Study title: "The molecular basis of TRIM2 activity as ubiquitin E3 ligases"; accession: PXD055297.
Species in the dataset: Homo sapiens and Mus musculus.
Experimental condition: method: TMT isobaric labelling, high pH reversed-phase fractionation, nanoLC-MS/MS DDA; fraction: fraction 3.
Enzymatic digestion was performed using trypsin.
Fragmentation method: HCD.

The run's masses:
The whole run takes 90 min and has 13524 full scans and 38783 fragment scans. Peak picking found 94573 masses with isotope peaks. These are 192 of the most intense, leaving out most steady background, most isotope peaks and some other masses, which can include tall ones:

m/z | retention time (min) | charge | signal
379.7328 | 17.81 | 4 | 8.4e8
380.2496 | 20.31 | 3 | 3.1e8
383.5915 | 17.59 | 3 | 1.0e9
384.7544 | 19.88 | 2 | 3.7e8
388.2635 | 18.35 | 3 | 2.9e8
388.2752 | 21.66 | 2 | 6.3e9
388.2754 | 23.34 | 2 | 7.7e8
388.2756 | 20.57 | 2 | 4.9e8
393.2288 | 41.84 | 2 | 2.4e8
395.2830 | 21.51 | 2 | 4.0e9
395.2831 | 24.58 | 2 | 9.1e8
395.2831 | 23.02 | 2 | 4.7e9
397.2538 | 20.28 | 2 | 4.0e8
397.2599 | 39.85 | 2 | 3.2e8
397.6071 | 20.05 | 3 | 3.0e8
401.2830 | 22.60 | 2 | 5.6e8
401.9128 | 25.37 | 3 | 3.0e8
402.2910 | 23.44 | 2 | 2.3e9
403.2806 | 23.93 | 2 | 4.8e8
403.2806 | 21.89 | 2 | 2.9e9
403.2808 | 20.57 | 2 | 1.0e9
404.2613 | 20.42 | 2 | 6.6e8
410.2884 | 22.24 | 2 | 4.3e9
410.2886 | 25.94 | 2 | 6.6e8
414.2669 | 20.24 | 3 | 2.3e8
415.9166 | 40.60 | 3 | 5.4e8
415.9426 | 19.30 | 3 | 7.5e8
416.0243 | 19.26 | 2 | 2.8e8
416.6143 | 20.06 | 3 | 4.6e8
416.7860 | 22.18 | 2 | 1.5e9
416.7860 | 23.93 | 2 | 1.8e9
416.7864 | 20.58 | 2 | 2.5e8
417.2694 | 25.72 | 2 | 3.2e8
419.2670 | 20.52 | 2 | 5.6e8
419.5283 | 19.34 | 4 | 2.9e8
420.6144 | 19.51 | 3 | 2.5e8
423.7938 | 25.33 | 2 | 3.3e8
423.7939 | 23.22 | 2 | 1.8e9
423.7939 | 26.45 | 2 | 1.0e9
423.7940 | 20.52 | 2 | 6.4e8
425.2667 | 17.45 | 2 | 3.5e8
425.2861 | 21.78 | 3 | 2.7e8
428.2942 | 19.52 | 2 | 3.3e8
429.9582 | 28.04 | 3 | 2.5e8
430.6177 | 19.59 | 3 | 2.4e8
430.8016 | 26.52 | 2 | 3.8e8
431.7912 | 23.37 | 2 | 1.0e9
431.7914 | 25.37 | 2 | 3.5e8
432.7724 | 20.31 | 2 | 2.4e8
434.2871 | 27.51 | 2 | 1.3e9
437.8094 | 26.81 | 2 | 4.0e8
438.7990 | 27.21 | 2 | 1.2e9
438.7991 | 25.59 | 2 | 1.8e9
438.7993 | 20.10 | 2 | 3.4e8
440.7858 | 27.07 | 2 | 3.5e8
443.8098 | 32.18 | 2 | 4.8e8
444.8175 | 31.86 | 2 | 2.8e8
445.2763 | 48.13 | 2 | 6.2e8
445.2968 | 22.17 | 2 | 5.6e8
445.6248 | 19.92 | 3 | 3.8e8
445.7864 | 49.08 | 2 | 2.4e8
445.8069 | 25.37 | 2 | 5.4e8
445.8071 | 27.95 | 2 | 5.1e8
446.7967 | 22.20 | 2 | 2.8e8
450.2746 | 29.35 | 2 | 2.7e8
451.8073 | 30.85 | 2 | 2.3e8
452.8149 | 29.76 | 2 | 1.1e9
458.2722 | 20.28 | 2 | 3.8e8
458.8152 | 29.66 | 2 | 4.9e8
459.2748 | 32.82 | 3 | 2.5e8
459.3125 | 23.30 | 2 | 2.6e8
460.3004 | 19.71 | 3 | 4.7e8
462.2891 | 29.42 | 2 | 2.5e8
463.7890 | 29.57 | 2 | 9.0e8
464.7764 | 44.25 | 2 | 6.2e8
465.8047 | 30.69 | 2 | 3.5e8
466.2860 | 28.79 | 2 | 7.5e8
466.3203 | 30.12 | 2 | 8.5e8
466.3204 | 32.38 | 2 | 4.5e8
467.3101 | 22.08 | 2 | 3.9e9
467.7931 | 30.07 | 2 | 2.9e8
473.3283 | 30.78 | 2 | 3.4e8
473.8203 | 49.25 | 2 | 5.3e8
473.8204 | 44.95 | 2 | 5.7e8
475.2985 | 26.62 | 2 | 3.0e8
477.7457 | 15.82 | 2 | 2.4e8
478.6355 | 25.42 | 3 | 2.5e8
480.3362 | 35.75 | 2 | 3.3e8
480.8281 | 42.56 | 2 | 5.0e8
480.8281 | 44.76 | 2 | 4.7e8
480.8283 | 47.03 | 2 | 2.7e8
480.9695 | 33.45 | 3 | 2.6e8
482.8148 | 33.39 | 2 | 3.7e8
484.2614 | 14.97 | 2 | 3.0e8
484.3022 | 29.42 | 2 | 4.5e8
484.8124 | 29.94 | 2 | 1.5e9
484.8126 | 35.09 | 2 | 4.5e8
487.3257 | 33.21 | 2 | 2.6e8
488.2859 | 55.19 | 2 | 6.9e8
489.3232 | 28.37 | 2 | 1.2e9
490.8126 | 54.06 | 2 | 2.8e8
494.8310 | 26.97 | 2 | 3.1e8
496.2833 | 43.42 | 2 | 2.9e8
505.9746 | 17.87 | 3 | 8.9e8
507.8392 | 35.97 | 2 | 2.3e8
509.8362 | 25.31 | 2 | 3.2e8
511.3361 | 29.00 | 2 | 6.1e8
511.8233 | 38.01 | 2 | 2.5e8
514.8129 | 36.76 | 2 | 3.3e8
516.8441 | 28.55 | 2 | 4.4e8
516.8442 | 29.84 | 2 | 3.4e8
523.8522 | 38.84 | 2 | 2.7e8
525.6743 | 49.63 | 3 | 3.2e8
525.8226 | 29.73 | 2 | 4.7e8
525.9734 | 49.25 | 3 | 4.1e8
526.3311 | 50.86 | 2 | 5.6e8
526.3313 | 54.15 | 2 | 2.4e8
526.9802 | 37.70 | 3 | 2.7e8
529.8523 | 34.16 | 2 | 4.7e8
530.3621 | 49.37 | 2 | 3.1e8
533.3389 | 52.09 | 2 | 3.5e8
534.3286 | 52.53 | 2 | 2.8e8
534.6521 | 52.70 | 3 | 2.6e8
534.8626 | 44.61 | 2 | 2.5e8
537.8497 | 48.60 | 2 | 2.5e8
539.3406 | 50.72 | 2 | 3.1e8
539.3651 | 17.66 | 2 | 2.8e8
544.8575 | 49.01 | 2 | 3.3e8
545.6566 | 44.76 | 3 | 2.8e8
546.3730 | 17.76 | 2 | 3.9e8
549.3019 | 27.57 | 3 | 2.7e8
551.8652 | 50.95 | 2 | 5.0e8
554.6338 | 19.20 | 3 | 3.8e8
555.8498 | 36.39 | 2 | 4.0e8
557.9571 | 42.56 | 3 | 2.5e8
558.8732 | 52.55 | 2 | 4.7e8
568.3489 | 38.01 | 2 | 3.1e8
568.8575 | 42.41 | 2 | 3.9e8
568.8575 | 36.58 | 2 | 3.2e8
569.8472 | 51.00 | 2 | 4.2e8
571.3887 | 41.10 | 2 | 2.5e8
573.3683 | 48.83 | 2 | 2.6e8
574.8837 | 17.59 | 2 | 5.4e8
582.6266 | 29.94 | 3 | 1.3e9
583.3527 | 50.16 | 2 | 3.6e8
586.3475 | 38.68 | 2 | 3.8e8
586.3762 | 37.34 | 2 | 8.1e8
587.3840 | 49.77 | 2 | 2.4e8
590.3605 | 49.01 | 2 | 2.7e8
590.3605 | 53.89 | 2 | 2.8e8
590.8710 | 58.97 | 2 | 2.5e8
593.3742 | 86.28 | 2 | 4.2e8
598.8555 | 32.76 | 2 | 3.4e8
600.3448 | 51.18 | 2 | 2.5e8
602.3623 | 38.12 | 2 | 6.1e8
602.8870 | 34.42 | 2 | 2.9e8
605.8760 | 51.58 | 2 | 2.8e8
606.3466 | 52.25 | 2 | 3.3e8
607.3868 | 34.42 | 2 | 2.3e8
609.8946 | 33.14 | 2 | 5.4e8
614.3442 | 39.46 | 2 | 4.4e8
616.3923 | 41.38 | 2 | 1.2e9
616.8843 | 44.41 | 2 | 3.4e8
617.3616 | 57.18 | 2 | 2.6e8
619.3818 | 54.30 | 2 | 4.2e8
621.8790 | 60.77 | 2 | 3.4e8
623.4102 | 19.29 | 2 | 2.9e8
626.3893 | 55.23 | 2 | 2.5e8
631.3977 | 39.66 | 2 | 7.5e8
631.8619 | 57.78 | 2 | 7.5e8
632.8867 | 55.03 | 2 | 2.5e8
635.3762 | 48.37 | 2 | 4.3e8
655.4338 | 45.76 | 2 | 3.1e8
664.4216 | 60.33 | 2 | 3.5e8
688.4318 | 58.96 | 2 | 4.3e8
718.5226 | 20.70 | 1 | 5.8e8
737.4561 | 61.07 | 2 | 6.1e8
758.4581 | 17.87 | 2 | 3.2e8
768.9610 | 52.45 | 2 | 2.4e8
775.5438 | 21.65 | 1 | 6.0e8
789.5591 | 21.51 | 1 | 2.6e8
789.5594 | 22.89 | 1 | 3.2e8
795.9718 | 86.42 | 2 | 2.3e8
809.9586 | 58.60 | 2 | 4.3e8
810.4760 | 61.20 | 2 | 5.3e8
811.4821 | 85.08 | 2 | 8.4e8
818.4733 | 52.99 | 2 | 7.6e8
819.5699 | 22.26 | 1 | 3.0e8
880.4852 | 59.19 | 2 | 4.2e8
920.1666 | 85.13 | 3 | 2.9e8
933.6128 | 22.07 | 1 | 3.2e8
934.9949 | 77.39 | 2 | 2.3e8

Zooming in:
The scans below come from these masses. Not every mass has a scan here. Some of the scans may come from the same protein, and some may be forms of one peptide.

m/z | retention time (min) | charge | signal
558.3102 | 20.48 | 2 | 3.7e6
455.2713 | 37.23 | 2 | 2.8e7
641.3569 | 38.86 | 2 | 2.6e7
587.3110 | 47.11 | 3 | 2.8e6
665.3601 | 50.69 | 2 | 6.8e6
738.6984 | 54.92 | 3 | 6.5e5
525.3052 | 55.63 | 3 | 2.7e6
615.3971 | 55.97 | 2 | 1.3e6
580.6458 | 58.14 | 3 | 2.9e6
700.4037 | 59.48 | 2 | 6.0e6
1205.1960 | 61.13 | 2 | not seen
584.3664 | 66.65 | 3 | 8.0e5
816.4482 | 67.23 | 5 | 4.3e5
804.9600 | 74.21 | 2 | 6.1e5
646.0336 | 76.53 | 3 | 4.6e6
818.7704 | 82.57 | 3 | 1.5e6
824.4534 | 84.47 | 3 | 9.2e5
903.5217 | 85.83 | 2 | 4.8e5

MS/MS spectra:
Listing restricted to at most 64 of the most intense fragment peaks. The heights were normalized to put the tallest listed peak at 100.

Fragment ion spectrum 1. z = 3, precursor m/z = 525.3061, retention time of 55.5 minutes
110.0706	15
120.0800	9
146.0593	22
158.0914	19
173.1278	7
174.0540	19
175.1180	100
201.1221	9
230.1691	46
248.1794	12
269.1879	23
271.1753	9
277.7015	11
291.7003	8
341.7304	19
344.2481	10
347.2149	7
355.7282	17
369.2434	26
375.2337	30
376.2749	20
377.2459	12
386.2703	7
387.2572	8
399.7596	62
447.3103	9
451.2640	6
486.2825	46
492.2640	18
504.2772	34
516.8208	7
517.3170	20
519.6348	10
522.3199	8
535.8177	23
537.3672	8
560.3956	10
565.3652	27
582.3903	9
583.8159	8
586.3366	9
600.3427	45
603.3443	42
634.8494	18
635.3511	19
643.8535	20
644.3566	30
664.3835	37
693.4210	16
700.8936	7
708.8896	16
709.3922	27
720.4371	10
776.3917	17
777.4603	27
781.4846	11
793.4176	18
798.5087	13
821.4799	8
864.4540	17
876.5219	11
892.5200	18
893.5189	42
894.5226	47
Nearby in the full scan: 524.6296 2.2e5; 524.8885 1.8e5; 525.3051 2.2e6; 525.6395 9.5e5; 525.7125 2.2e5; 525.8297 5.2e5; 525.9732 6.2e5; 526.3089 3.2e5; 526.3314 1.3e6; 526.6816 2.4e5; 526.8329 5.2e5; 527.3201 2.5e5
Proposed sequence: (+229.16)-RPVQAW(+3.99)VESLR
Confidence: highly likely, 90%
Source protein: Large ribosomal subunit protein uL4m (Mrpl4, Q9DCU6)
Ion assignments: y1 175.1180; cleaved tag 230.1691; b6^2 486.2825; b8^2 600.3427; y5 603.3443; y4 504.2772; b9^2+i 644.3566; y3 375.2337; b3-17 565.3652; b7^2 535.8177; b9^2 643.8535; b9-18^2+i 635.3511; y1-17 158.0914; b9-18^2 634.8494; y6 793.4176; b4^2 355.7282; y7 864.4540; y6-17 776.3917; b4-17 693.4210; b5 781.4846; SL internal 201.1221; y2-17 271.1753; b3 582.3903; b3^2 291.7003; SL-28 internal 173.1278; b4-17^2 347.2149; b1 386.2703

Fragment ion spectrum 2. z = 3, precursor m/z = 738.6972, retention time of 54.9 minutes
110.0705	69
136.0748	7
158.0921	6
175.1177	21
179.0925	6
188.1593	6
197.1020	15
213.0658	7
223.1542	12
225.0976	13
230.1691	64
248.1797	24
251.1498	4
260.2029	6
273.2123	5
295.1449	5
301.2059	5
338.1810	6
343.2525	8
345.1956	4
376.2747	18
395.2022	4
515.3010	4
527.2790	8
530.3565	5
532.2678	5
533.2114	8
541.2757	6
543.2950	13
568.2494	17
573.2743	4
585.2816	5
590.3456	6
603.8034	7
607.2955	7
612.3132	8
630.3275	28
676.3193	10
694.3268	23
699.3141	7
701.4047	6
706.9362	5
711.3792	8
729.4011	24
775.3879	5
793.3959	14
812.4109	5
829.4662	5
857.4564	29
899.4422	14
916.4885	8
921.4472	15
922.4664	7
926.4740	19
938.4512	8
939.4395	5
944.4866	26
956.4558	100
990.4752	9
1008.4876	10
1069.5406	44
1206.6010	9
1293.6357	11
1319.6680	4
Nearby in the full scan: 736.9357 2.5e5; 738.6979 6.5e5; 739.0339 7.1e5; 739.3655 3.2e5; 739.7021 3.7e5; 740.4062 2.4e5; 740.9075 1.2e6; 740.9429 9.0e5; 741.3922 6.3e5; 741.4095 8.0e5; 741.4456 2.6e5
Proposed sequence: (+229.16)-M(+15.99)TESVQSHIGSLNW(+3.99)GYR
Confidence: highly likely, 90%
Source protein: Thioredoxin reductase 1, cytoplasmic (Txnrd1, Q9JMH6)
Ion assignments: y8 956.4558; imm(H) 110.0705; cleaved tag 230.1691; y9 1069.5406; b6-64 857.4564; b4-64 630.3275; b7-64 944.4866; b5-64 729.4011; b4 694.3268; y1 175.1177; y4-17 568.2494; b6 921.4472; SH-28 internal 197.1020; b5 793.3959; y7 899.4422; b3-64 543.2950; SH internal 225.0976; HI-28 internal 223.1542; y11 1293.6357; b4-18 676.3193; b7 1008.4876; b7-18 990.4752; y10 1206.6010; y8-18 938.4512; b3 607.2955; imm(Y) 136.0748; y10^2 603.8034; y5 699.3141; y2 338.1810; y1-17 158.0921; y4 585.2816; y6 812.4109; b5-18 775.3879; y8-17 939.4395; y3 395.2022; HI internal 251.1498; b8^2 573.2743

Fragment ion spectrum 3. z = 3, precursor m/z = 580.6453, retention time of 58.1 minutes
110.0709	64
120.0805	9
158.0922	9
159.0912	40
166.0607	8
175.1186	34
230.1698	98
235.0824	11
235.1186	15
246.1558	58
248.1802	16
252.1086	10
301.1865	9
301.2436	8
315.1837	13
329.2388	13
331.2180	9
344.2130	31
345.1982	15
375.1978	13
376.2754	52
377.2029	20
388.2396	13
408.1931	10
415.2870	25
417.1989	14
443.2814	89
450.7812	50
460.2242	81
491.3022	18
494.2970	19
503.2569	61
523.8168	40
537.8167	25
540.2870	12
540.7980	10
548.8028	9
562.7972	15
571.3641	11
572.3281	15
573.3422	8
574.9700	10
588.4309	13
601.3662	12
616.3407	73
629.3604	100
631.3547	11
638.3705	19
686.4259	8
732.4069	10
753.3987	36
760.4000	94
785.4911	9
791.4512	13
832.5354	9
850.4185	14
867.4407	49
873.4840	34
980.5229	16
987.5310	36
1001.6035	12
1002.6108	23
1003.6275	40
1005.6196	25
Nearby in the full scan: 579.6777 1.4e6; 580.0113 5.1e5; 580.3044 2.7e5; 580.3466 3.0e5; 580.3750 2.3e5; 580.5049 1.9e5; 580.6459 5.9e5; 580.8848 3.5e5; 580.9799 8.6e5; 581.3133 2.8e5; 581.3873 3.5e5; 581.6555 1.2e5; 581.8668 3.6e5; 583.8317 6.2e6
Proposed sequence: (+229.16)-NVWMINHLQEAR
Confidence: almost certain, 99%
Source protein: Palmitoyltransferase ZDHHC17 (Zdhhc17, Q80TN5)
Ion assignments: b3 629.3604; cleaved tag 230.1698; b4 760.4000; b2 443.2814; y5 616.3407; imm(H) 110.0709; y4 503.2569; y2 246.1558; y7 867.4407; imm(W) 159.0912; b6 987.5310; y6 753.3987; y1 175.1186; b5 873.4840; b1 344.2130; a2 415.2870; y6^2 377.2029; y8 980.5229; b7^2 562.7972; y7-17 850.4185; y3 375.1978; a3 601.3662; NH internal 252.1086; a4 732.4069; prec-17^3 574.9700; y1-17 158.0922

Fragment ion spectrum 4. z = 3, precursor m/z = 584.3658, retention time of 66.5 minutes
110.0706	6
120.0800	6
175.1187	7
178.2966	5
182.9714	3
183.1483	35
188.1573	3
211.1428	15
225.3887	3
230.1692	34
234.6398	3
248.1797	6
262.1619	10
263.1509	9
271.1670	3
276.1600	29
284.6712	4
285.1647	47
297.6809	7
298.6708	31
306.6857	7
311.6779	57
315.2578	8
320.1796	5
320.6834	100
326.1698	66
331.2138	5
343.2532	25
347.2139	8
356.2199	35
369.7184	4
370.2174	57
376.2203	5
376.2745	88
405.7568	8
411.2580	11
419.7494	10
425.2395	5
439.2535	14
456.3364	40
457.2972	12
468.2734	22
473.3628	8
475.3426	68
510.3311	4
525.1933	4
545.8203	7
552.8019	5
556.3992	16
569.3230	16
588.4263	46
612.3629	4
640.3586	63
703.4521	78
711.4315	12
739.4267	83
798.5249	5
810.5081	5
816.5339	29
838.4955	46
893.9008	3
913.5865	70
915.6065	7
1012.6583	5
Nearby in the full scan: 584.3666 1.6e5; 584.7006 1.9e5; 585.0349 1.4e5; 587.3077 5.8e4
Proposed sequence: (+229.16)-THTAVVPLDLVK(+229.16)
Confidence: almost certain, 99%
Source protein: Solute carrier family 25 member 3 (Slc25a3, Q8VEM8)
Ion assignments: b4^2 320.6834; y1 376.2745; b5 739.4267; y4 703.4521; y6 913.5865; y2 475.3426; PLD internal 326.1698; b4 640.3586; b4-18^2 311.6779; b5^2 370.2174; b3^2 285.1647; b6 838.4955; y3 588.4263; PL-28 internal 183.1483; cleaved tag 230.1692; b3-18^2 276.1600; y5 816.5339; b2 468.2734; b3 569.3230; PL internal 211.1428; PLDL internal 439.2535; y6^2 457.2972; a5 711.4315; b6^2 419.7494; imm(H) 110.0706; VPLD internal 425.2395; y5-18 798.5249; b1 331.2138; y7 1012.6583; a4 612.3629; b2^2 234.6398

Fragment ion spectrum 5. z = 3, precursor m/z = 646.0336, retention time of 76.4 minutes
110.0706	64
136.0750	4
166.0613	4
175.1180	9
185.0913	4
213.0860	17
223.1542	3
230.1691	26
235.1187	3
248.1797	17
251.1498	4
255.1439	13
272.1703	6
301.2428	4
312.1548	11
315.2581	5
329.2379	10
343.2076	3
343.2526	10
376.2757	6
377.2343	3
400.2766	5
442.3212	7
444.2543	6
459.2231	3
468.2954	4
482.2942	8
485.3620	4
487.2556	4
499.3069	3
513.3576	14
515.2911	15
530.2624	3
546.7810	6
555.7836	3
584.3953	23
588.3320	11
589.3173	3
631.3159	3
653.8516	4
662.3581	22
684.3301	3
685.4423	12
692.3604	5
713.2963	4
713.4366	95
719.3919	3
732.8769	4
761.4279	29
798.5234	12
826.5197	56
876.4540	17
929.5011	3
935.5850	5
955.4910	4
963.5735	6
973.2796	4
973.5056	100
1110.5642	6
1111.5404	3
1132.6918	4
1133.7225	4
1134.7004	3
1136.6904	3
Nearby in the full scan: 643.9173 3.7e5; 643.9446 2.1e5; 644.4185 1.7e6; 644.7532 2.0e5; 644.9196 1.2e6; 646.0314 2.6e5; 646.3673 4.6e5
Proposed sequence: (+229.16)-IGLAELHPDVFATAPR
Confidence: almost certain, 99%
Source protein: Large ribosomal subunit protein uL4m (Mrpl4, Q9DCU6)
Ion assignments: y9 973.5056; b5 713.4366; imm(H) 110.0706; b6 826.5197; y7 761.4279; cleaved tag 230.1691; b4 584.3953; y6 662.3581; y8 876.4540; PD internal 213.0860; y5 515.2911; b3 513.3576; y2-17 255.1439; a6 798.5234; a5 685.4423; b9^2 588.3320; PDV internal 312.1548; b1 343.2526; y1 175.1180; b7^2 482.2942; y10-18^2 546.7810; y2 272.1703; y10 1110.5642; b7 963.5735; y4 444.2543; a7 935.5850; a1 315.2581; b2 400.2766; a3 485.3620; LH internal 251.1498; PD-28 internal 185.0913; y9^2 487.2556; y9-18 955.4910; PDVFA internal 530.2624; y3 343.2076; LH-28 internal 223.1542; y10^2 555.7836; PDVF internal 459.2231; HP internal 235.1187

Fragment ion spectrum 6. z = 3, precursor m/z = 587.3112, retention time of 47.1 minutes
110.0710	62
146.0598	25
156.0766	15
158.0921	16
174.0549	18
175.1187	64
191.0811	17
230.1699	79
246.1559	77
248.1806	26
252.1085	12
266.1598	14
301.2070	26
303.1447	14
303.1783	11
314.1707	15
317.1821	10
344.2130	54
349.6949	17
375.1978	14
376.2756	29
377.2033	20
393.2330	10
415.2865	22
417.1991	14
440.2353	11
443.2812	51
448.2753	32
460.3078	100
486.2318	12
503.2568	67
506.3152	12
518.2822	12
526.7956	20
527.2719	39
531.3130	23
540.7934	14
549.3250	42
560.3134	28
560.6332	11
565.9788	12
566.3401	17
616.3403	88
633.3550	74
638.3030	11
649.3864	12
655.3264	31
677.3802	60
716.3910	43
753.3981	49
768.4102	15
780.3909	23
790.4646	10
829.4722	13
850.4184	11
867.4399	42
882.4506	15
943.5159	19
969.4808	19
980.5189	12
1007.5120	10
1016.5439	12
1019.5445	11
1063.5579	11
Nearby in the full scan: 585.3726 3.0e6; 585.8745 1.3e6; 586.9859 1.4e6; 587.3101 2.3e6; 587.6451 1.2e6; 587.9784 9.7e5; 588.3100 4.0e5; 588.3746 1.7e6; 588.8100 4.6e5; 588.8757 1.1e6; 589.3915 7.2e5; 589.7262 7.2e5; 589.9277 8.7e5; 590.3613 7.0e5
Against scan 3, the neutral mass is about 20.00 Da heavier. The peaks in common include scan 3's y2, y3, y4, y5, y6, y6^2, y7 and y8. Moved by the same mass: that scan's b4 to 780.3909, b6 to 1007.5120.
Proposed sequence: (+229.16)-NVW(+3.99)M(+15.99)INHLQEAR
Confidence: highly likely, 90%
Source protein: Palmitoyltransferase ZDHHC17 (Zdhhc17, Q80TN5)
Ion assignments: y5 616.3403; cleaved tag 230.1699; y2 246.1559; b3 633.3550; y4 503.2568; y1 175.1187; imm(H) 110.0710; b1 344.2130; b2 443.2812; y6 753.3981; b4-64 716.3910; y7 867.4399; b4 780.3909; a2 415.2865; y6^2 377.2033; b6-64 943.5159; y1-17 158.0921; y3 375.1978; b5-64 829.4722; y8 980.5189; NH internal 252.1085; y4-17 486.2318; prec-64^3 565.9788; y9-64 1063.5579; y7-17 850.4184; b6 1007.5120

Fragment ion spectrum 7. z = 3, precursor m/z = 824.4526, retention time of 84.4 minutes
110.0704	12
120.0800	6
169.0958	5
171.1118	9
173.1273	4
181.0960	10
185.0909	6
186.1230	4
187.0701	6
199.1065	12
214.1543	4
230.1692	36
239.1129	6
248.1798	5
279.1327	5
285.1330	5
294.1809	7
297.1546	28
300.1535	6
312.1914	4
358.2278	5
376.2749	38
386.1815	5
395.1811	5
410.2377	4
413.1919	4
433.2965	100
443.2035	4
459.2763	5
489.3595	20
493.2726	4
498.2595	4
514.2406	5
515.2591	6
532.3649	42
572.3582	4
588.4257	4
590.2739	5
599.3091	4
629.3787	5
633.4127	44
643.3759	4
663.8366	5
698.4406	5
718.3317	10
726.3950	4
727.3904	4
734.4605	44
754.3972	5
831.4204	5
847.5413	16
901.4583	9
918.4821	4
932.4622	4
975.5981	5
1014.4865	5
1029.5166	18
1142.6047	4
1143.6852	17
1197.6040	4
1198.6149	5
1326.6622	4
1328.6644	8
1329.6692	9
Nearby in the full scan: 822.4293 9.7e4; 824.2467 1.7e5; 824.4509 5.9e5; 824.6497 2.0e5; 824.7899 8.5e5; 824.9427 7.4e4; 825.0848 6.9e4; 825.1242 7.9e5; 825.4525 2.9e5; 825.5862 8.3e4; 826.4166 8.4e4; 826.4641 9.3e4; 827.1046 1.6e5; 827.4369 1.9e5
Proposed sequence: ADLPTLGFTHFQPAQLTTVGK(+229.16)
Confidence: almost certain, 99%
Source protein: Adenylosuccinate lyase (Adsl, P54822)
Ion assignments: y2 433.2965; y5 734.4605; y4 633.4127; y3 532.3649; y1 376.2749; cleaved tag 230.1692; QPA internal 297.1546; y9 1143.6852; y6 847.5413; PT internal 199.1065; imm(H) 110.0704; PT-18 internal 181.0960; LG internal 171.1118; b12+i 1329.6692; b12 1328.6644; LPT-18 internal 294.1809; b2 187.0701; TH internal 239.1129; imm(F) 120.0800; b3 300.1535; y7 975.5981; FTH internal 386.1815; PA internal 169.0958; HF internal 285.1330; THFQ internal 514.2406; b5 498.2595; HFQ internal 413.1919; GFTH internal 443.2035; LPT internal 312.1914; y9^2 572.3582; PAQL internal 410.2377

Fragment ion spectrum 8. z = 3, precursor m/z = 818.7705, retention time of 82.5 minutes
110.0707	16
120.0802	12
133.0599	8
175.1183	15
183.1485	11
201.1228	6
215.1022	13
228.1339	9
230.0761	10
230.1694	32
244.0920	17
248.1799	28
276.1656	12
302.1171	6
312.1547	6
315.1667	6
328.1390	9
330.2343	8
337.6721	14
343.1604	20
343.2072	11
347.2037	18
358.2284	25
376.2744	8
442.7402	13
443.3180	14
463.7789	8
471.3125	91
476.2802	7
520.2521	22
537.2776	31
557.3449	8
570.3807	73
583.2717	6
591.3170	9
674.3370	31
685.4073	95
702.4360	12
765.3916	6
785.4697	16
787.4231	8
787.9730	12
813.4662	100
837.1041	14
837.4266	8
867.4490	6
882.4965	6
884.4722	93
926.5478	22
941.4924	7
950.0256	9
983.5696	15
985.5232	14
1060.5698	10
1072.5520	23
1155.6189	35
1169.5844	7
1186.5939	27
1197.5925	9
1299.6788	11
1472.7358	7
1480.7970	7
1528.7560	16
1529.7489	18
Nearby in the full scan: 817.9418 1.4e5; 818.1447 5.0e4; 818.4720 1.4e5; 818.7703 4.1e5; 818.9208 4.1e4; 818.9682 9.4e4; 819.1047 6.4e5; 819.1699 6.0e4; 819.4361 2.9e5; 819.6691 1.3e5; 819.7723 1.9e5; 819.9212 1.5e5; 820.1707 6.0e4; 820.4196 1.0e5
Proposed sequence: (+229.16)-GAIVDQLGGDLNSTPLHW(+3.99)ATR
Confidence: highly likely, 90%
Source protein: Palmitoyltransferase ZDHHC17 (Zdhhc17, Q80TN5)
Ion assignments: b6 813.4662; b5 685.4073; y7 884.4722; b3 471.3125; b4 570.3807; b10 1155.6189; cleaved tag 230.1694; y4 537.2776; y5 674.3370; y10 1186.5939; b2 358.2284; y9 1072.5520; y4-17 520.2521; b7 926.5478; VDQ internal 343.1604; y3 347.2037; y14+i 1529.7489; DQ internal 244.0920; y14 1528.7560; a6 785.4697; imm(H) 110.0707; y1 175.1183; b8 983.5696; y5^2 337.6721; a3 443.3180; y8 985.5232; y7^2 442.7402; VD internal 215.1022; y2 276.1656; y11 1299.6788; GGD internal 230.0761; LN internal 228.1339; HW(+3.99) internal 328.1390; y6 787.4231; a2 330.2343; LNS internal 315.1667; y7-17 867.4490

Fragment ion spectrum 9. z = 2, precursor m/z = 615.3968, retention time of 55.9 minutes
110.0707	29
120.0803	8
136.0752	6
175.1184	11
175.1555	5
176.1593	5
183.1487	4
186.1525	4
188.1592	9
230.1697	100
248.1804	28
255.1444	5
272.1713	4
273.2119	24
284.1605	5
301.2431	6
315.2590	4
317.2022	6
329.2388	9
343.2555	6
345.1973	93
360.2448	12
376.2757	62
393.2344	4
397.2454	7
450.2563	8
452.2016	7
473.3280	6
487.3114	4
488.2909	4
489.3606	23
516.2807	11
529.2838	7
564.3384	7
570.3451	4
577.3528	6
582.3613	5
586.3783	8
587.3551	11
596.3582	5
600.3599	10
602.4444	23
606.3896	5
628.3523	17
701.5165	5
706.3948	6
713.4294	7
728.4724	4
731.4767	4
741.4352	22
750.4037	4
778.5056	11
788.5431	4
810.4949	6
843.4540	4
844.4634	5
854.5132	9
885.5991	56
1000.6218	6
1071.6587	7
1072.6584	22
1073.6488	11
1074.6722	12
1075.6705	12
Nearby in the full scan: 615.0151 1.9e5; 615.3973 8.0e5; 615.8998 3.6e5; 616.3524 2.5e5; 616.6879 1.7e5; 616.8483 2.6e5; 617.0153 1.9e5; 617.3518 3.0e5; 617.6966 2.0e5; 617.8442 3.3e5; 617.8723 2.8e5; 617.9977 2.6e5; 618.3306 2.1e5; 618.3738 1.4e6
Proposed sequence: (+229.16)-DPSVLIK(+229.16)
Confidence: almost certain, 99%
Source protein: Cell division cycle and apoptosis regulator protein 1 (Ccar1, Q8CH18)
Ion assignments: cleaved tag 230.1697; b1 345.1973; y1 376.2757; y6 885.5991; y3 602.4444; y2 489.3606; b5 741.4352; b4 628.3523; a4 600.3599; b6 854.5132; b3 529.2838; PSVL internal 397.2454; a1 317.2022; PSV internal 284.1605; prec-18^2 606.3896; y4 701.5165; y5 788.5431

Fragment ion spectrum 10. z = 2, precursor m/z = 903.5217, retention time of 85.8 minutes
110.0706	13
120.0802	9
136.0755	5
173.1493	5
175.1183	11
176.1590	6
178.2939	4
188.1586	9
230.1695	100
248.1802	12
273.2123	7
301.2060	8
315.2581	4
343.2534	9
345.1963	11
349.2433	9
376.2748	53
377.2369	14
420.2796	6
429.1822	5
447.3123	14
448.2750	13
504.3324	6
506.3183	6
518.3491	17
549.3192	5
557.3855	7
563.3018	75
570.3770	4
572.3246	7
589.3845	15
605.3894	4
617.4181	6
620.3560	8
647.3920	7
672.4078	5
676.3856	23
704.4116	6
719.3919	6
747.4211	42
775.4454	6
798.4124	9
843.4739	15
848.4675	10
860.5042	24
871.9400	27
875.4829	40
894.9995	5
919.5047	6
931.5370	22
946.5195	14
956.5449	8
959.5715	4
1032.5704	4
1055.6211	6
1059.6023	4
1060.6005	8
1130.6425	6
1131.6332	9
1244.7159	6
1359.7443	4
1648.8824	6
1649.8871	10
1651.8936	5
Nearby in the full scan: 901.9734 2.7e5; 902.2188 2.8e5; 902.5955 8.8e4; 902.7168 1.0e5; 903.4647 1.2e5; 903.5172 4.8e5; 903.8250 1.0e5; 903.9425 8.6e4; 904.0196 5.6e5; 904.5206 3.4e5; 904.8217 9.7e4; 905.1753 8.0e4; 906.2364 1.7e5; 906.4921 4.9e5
Proposed sequence: (+229.16)-FADIALAPMEAAK(+229.16)
Confidence: highly likely, 90%
Source protein: Solute carrier family 25 member 3 (Slc25a3, Q8VEM8)
Ion assignments: cleaved tag 230.1695; b3 563.3018; y1 376.2748; b5 747.4211; y6 875.4829; b6 860.5042; b4 676.3856; b7 931.5370; y3 518.3491; y7 946.5195; b1 377.2369; y2 447.3123; b2 448.2750; a1 349.2433; imm(F) 120.0802; y4 647.3920; a2 420.2796; y9 1130.6425; prec-17^2 894.9995; APME internal 429.1822; y8 1059.6023

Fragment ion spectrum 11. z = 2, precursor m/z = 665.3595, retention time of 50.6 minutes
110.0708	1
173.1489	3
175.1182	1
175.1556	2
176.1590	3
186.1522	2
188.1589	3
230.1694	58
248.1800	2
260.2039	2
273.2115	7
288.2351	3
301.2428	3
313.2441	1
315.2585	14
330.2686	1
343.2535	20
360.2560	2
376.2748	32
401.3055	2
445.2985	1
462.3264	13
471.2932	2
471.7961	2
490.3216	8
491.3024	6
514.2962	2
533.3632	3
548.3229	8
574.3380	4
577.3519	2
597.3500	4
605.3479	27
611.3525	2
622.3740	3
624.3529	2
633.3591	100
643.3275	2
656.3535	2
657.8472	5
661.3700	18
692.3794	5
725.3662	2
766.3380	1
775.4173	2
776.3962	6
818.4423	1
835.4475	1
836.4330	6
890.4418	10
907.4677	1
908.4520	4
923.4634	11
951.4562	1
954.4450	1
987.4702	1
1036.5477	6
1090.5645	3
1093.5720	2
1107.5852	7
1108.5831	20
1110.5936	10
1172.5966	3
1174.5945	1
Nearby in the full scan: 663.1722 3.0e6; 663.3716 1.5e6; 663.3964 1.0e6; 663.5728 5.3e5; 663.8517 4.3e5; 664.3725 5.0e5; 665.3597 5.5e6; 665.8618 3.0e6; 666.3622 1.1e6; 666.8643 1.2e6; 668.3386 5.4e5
Proposed sequence: (+229.16)-LFSDDM(+15.99)K(+229.16)
Confidence: highly likely, 85%
Could also be: (+229.16)-LFSDM(+15.99)DK(+229.16) (less likely, 10%)
Source protein: a variant or close relative of Long-chain-fatty-acid--CoA ligase 6 (Acsl6, Q91WC3)
Ion assignments (top candidate): prec-64^2 633.3591; cleaved tag 230.1694; y1 376.2748; b1 343.2535; a1 315.2585; a2 462.3264; y6-64 923.4634; b6-64 890.4418; b2 490.3216; y5-64 776.3962; b4 692.3794; y3-64 574.3380; b3 577.3519; prec-18^2 656.3535; b6 954.4450; y6 987.4702

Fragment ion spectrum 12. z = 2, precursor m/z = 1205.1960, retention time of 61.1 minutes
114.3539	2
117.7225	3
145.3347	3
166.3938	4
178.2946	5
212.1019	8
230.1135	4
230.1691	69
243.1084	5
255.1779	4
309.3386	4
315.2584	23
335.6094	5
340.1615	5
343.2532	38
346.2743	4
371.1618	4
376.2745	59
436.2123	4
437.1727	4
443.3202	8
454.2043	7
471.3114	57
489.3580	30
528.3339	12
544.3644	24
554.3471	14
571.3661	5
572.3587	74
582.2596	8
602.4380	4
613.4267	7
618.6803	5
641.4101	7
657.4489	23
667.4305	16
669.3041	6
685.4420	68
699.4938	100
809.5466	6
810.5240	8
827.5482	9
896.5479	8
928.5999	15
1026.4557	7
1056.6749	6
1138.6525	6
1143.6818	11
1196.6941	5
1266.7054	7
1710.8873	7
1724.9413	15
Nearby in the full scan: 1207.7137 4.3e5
Proposed sequence: (+229.16)-IQTLPNQNQSQTQPLLK(+229.16)
Confidence: almost certain, 99%
Source protein: Cell division cycle and apoptosis regulator protein 1 (Ccar1, Q8CH18)
Ion assignments: y4 699.4938; b3 572.3587; cleaved tag 230.1691; b4 685.4420; y1 376.2745; b2 471.3114; b1 343.2532; y2 489.3580; a3 544.3644; a4 657.4489; a1 315.2584; b4-18 667.4305; y6 928.5999; y13 1724.9413; b3-18 554.3471; y8 1143.6818; y5 827.5482; a2 443.3202; y5-17 810.5240; PNQNQ internal 582.2596; PN internal 212.1019; b13 1710.8873; PNQN internal 454.2043; b9 1266.7054; NQ internal 243.1084; PNQ internal 340.1615; QT internal 230.1135; y3 602.4380

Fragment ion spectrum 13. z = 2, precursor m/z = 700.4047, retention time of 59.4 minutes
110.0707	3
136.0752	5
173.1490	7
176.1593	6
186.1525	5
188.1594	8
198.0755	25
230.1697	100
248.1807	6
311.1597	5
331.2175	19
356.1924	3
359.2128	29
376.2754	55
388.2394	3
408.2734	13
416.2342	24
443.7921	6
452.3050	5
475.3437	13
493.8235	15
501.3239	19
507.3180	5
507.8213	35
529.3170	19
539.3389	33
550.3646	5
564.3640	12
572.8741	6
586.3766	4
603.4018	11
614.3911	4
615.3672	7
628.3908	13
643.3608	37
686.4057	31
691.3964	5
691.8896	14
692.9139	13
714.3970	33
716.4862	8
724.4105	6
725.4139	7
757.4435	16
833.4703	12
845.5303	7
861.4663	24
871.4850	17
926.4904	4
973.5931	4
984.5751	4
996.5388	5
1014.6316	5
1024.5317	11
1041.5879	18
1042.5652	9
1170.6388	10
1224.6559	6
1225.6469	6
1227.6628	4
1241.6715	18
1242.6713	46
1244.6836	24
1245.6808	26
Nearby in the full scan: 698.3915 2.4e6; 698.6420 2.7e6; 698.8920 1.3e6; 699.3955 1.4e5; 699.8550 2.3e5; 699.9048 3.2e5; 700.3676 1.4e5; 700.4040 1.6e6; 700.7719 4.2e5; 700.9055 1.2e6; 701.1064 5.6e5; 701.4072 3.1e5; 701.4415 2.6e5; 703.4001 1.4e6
Proposed sequence: (+229.16)-EGLNAFYK(+229.16)
Confidence: almost certain, 99%
Source protein: Solute carrier family 25 member 3 (Slc25a3, Q8VEM8)
Ion assignments: cleaved tag 230.1697; y1 376.2754; b4 643.3608; b5 714.3970; y2 539.3389; y3 686.4057; b1 359.2128; b2 416.2342; b6 861.4663; b3 529.3170; a1 331.2175; a3 501.3239; y7 1041.5879; y5 871.4850; y4 757.4435; prec-17^2 691.8896; a6 833.4703; b7 1024.5317; a4 615.3672; a7 996.5388; prec-18^2 691.3964; imm(Y) 136.0752; y6 984.5751; a2 388.2394; GLNA internal 356.1924

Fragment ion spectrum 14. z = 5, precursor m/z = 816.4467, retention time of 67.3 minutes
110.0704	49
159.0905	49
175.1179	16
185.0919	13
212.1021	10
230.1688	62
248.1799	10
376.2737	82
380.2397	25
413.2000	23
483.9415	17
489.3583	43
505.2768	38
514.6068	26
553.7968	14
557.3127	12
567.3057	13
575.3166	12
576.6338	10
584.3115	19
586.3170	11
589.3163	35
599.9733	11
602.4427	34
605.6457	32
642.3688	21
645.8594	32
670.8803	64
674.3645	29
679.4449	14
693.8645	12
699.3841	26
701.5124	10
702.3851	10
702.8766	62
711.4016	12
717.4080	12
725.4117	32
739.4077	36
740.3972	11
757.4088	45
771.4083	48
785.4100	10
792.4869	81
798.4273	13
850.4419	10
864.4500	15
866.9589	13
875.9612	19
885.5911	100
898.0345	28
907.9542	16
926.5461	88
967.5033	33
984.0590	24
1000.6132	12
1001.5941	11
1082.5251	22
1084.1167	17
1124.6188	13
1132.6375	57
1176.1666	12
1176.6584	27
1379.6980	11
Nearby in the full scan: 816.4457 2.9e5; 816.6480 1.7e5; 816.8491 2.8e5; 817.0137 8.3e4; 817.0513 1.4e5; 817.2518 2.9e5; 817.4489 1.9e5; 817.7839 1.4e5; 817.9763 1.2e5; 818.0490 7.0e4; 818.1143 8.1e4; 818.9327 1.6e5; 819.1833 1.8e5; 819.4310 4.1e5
Relative to scan 9, the neutral mass is about 2848.42 Da heavier. Recurring here: scan 9's y1, y2, y3, y4 and y6.
Proposed sequence: (+229.16)-GK(+229.16)DEAM(+15.99)AIGGHWSPSLDGPNPEK(+229.16)DPSVLIK(+229.16)
Confidence: almost certain, 99%
Source protein: Cell division cycle and apoptosis regulator protein 1 (Ccar1, Q8CH18)
Ion assignments: y6 885.5911; y13^2 926.5461; y1 376.2737; y10^2 792.4869; b10^2 702.8766; cleaved tag 230.1688; y17^2 1132.6375; imm(H) 110.0704; imm(W) 159.0905; b11^2 771.4083; y2 489.3583; b7^2 589.3163; y3 602.4427; b13^3 605.6457; b8^2 645.8594; b9^2 674.3645; y12^2 898.0345; y18^2+i 1176.6584; PEK(+229.16)D internal 699.3841; b11^3 514.6068; b3^2 380.2397; y14^2 984.0590; PSLD internal 413.2000; y16^2 1084.1167; b13^2 907.9542; b12^2 864.4500; b6^2 553.7968; y8^2 679.4449; SP internal 185.0919; y7 1000.6132; b10-18^2 693.8645; y18^2 1176.1666; b12^3 576.6338; y4 701.5124; PN internal 212.1021

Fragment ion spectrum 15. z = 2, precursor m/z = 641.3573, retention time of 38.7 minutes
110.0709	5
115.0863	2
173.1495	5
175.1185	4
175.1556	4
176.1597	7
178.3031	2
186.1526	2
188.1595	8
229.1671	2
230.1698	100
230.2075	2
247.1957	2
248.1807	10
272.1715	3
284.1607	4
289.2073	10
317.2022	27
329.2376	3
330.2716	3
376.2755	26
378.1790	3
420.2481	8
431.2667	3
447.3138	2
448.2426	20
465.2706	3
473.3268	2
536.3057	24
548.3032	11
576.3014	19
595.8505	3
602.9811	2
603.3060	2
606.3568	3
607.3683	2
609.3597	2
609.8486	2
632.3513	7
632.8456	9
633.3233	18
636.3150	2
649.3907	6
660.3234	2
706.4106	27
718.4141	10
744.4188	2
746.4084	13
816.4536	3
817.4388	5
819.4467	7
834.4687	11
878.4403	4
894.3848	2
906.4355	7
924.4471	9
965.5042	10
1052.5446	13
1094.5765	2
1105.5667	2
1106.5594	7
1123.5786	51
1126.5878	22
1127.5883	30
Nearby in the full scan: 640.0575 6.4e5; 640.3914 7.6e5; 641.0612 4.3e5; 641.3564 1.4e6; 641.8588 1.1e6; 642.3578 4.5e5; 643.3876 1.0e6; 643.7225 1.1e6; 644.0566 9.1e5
Proposed sequence: (+229.16)-SMQGLC(+57.02)K(+229.16)
Confidence: almost certain, 99%
Source protein: Solute carrier family 25 member 3 (Slc25a3, Q8VEM8)
Ion assignments: cleaved tag 230.1698; b1 317.2022; y4 706.4106; y1 376.2755; y2 536.3057; b2 448.2426; b3 576.3014; b4 633.3233; b5 746.4084; a3 548.3032; y5 834.4687; a1 289.2073; y6 965.5042; a5 718.4141; prec-17^2 632.8456; a2 420.2481; prec-18^2 632.3513; b6 906.4355; y3 649.3907; y5-17 817.4388; a6 878.4403

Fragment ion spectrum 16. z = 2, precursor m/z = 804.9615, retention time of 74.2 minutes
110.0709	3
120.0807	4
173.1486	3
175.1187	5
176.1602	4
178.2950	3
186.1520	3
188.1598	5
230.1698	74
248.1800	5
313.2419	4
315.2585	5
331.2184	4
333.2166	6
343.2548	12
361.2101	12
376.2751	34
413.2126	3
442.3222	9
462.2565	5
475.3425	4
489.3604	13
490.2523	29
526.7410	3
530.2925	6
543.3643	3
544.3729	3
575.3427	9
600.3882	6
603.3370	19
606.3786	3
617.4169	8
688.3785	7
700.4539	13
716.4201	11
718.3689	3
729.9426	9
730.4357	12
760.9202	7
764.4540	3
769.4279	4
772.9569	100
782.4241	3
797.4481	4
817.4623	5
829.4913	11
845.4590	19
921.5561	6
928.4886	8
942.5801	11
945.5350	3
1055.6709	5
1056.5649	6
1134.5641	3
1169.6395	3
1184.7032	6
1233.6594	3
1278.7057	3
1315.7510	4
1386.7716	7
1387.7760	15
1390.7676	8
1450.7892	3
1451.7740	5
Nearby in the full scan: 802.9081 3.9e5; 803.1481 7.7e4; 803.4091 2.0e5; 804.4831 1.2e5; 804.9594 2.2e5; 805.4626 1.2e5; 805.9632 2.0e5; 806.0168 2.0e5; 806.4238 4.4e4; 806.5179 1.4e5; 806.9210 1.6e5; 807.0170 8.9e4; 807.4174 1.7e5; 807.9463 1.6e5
Proposed sequence: (+229.16)-MEILEM(+15.99)QLK(+229.16)
Confidence: almost certain, 99%
Source protein: Tropomyosin alpha-4 chain (Tpm4, Q6IRU2)
Ion assignments: prec-64^2 772.9569; cleaved tag 230.1698; y1 376.2751; b2 490.2523; b5 845.4590; b3 603.3370; y2 489.3604; y4-64 700.4539; b1 361.2101; b4 716.4201; y6-64 942.5801; y5-64 829.4913; a3 575.3427; y3 617.4169; b7-64 1056.5649; y3-17 600.3882; y8-64 1184.7032; a1 333.2166; y7-64 1055.6709; a5 817.4623; a2 462.2565; y4 764.4540; b8-64 1169.6395

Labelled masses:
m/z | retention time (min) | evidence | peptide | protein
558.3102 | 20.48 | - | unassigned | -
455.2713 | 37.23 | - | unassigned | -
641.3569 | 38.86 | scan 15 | (+229.16)-SMQGLC(+57.02)K(+229.16) | Slc25a3
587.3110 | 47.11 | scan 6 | (+229.16)-NVW(+3.99)M(+15.99)INHLQEAR | Zdhhc17
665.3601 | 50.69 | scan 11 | (+229.16)-LFSDDM(+15.99)K(+229.16) | a variant or close relative of Acsl6
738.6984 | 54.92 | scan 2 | (+229.16)-M(+15.99)TESVQSHIGSLNW(+3.99)GYR | Txnrd1
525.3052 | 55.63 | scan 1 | (+229.16)-RPVQAW(+3.99)VESLR | Mrpl4
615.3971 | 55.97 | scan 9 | (+229.16)-DPSVLIK(+229.16) | Ccar1
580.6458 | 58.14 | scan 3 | (+229.16)-NVWMINHLQEAR | Zdhhc17
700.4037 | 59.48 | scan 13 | (+229.16)-EGLNAFYK(+229.16) | Slc25a3
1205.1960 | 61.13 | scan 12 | (+229.16)-IQTLPNQNQSQTQPLLK(+229.16) | Ccar1
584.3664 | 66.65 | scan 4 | (+229.16)-THTAVVPLDLVK(+229.16) | Slc25a3
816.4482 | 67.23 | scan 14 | (+229.16)-GK(+229.16)DEAM(+15.99)AIGGHWSPSLDGPNPEK(+229.16)DPSVLIK(+229.16) | Ccar1
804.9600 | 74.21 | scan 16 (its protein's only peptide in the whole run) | (+229.16)-MEILEM(+15.99)QLK(+229.16) | Tpm4 (rests on one peptide)
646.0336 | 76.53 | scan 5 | (+229.16)-IGLAELHPDVFATAPR | Mrpl4
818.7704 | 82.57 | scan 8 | (+229.16)-GAIVDQLGGDLNSTPLHW(+3.99)ATR | Zdhhc17
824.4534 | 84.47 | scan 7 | ADLPTLGFTHFQPAQLTTVGK(+229.16) | Adsl
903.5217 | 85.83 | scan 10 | (+229.16)-FADIALAPMEAAK(+229.16) | Slc25a3

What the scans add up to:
- Scans 1 and 5: 2 peptides of Large ribosomal subunit protein uL4m (Mrpl4, Q9DCU6). These scans cover residues 60-70 and 77-92 of its 294 residues.
- Scans 3, 6 and 8: 2 peptides of Palmitoyltransferase ZDHHC17 (Zdhhc17, Q80TN5). These scans cover residues 113-133 and 270-281 of its 632 residues.
- Scans 4, 10, 13 and 15: 4 peptides of Solute carrier family 25 member 3 (Slc25a3, Q8VEM8). These scans cover residues 74-85, 126-132, 170-182 and 206-213 of its 357 residues.
- Scans 9, 12 and 14: 3 peptides of Cell division cycle and apoptosis regulator protein 1 (Ccar1, Q8CH18). These scans cover residues 202-218 and 490-519 of its 1146 residues.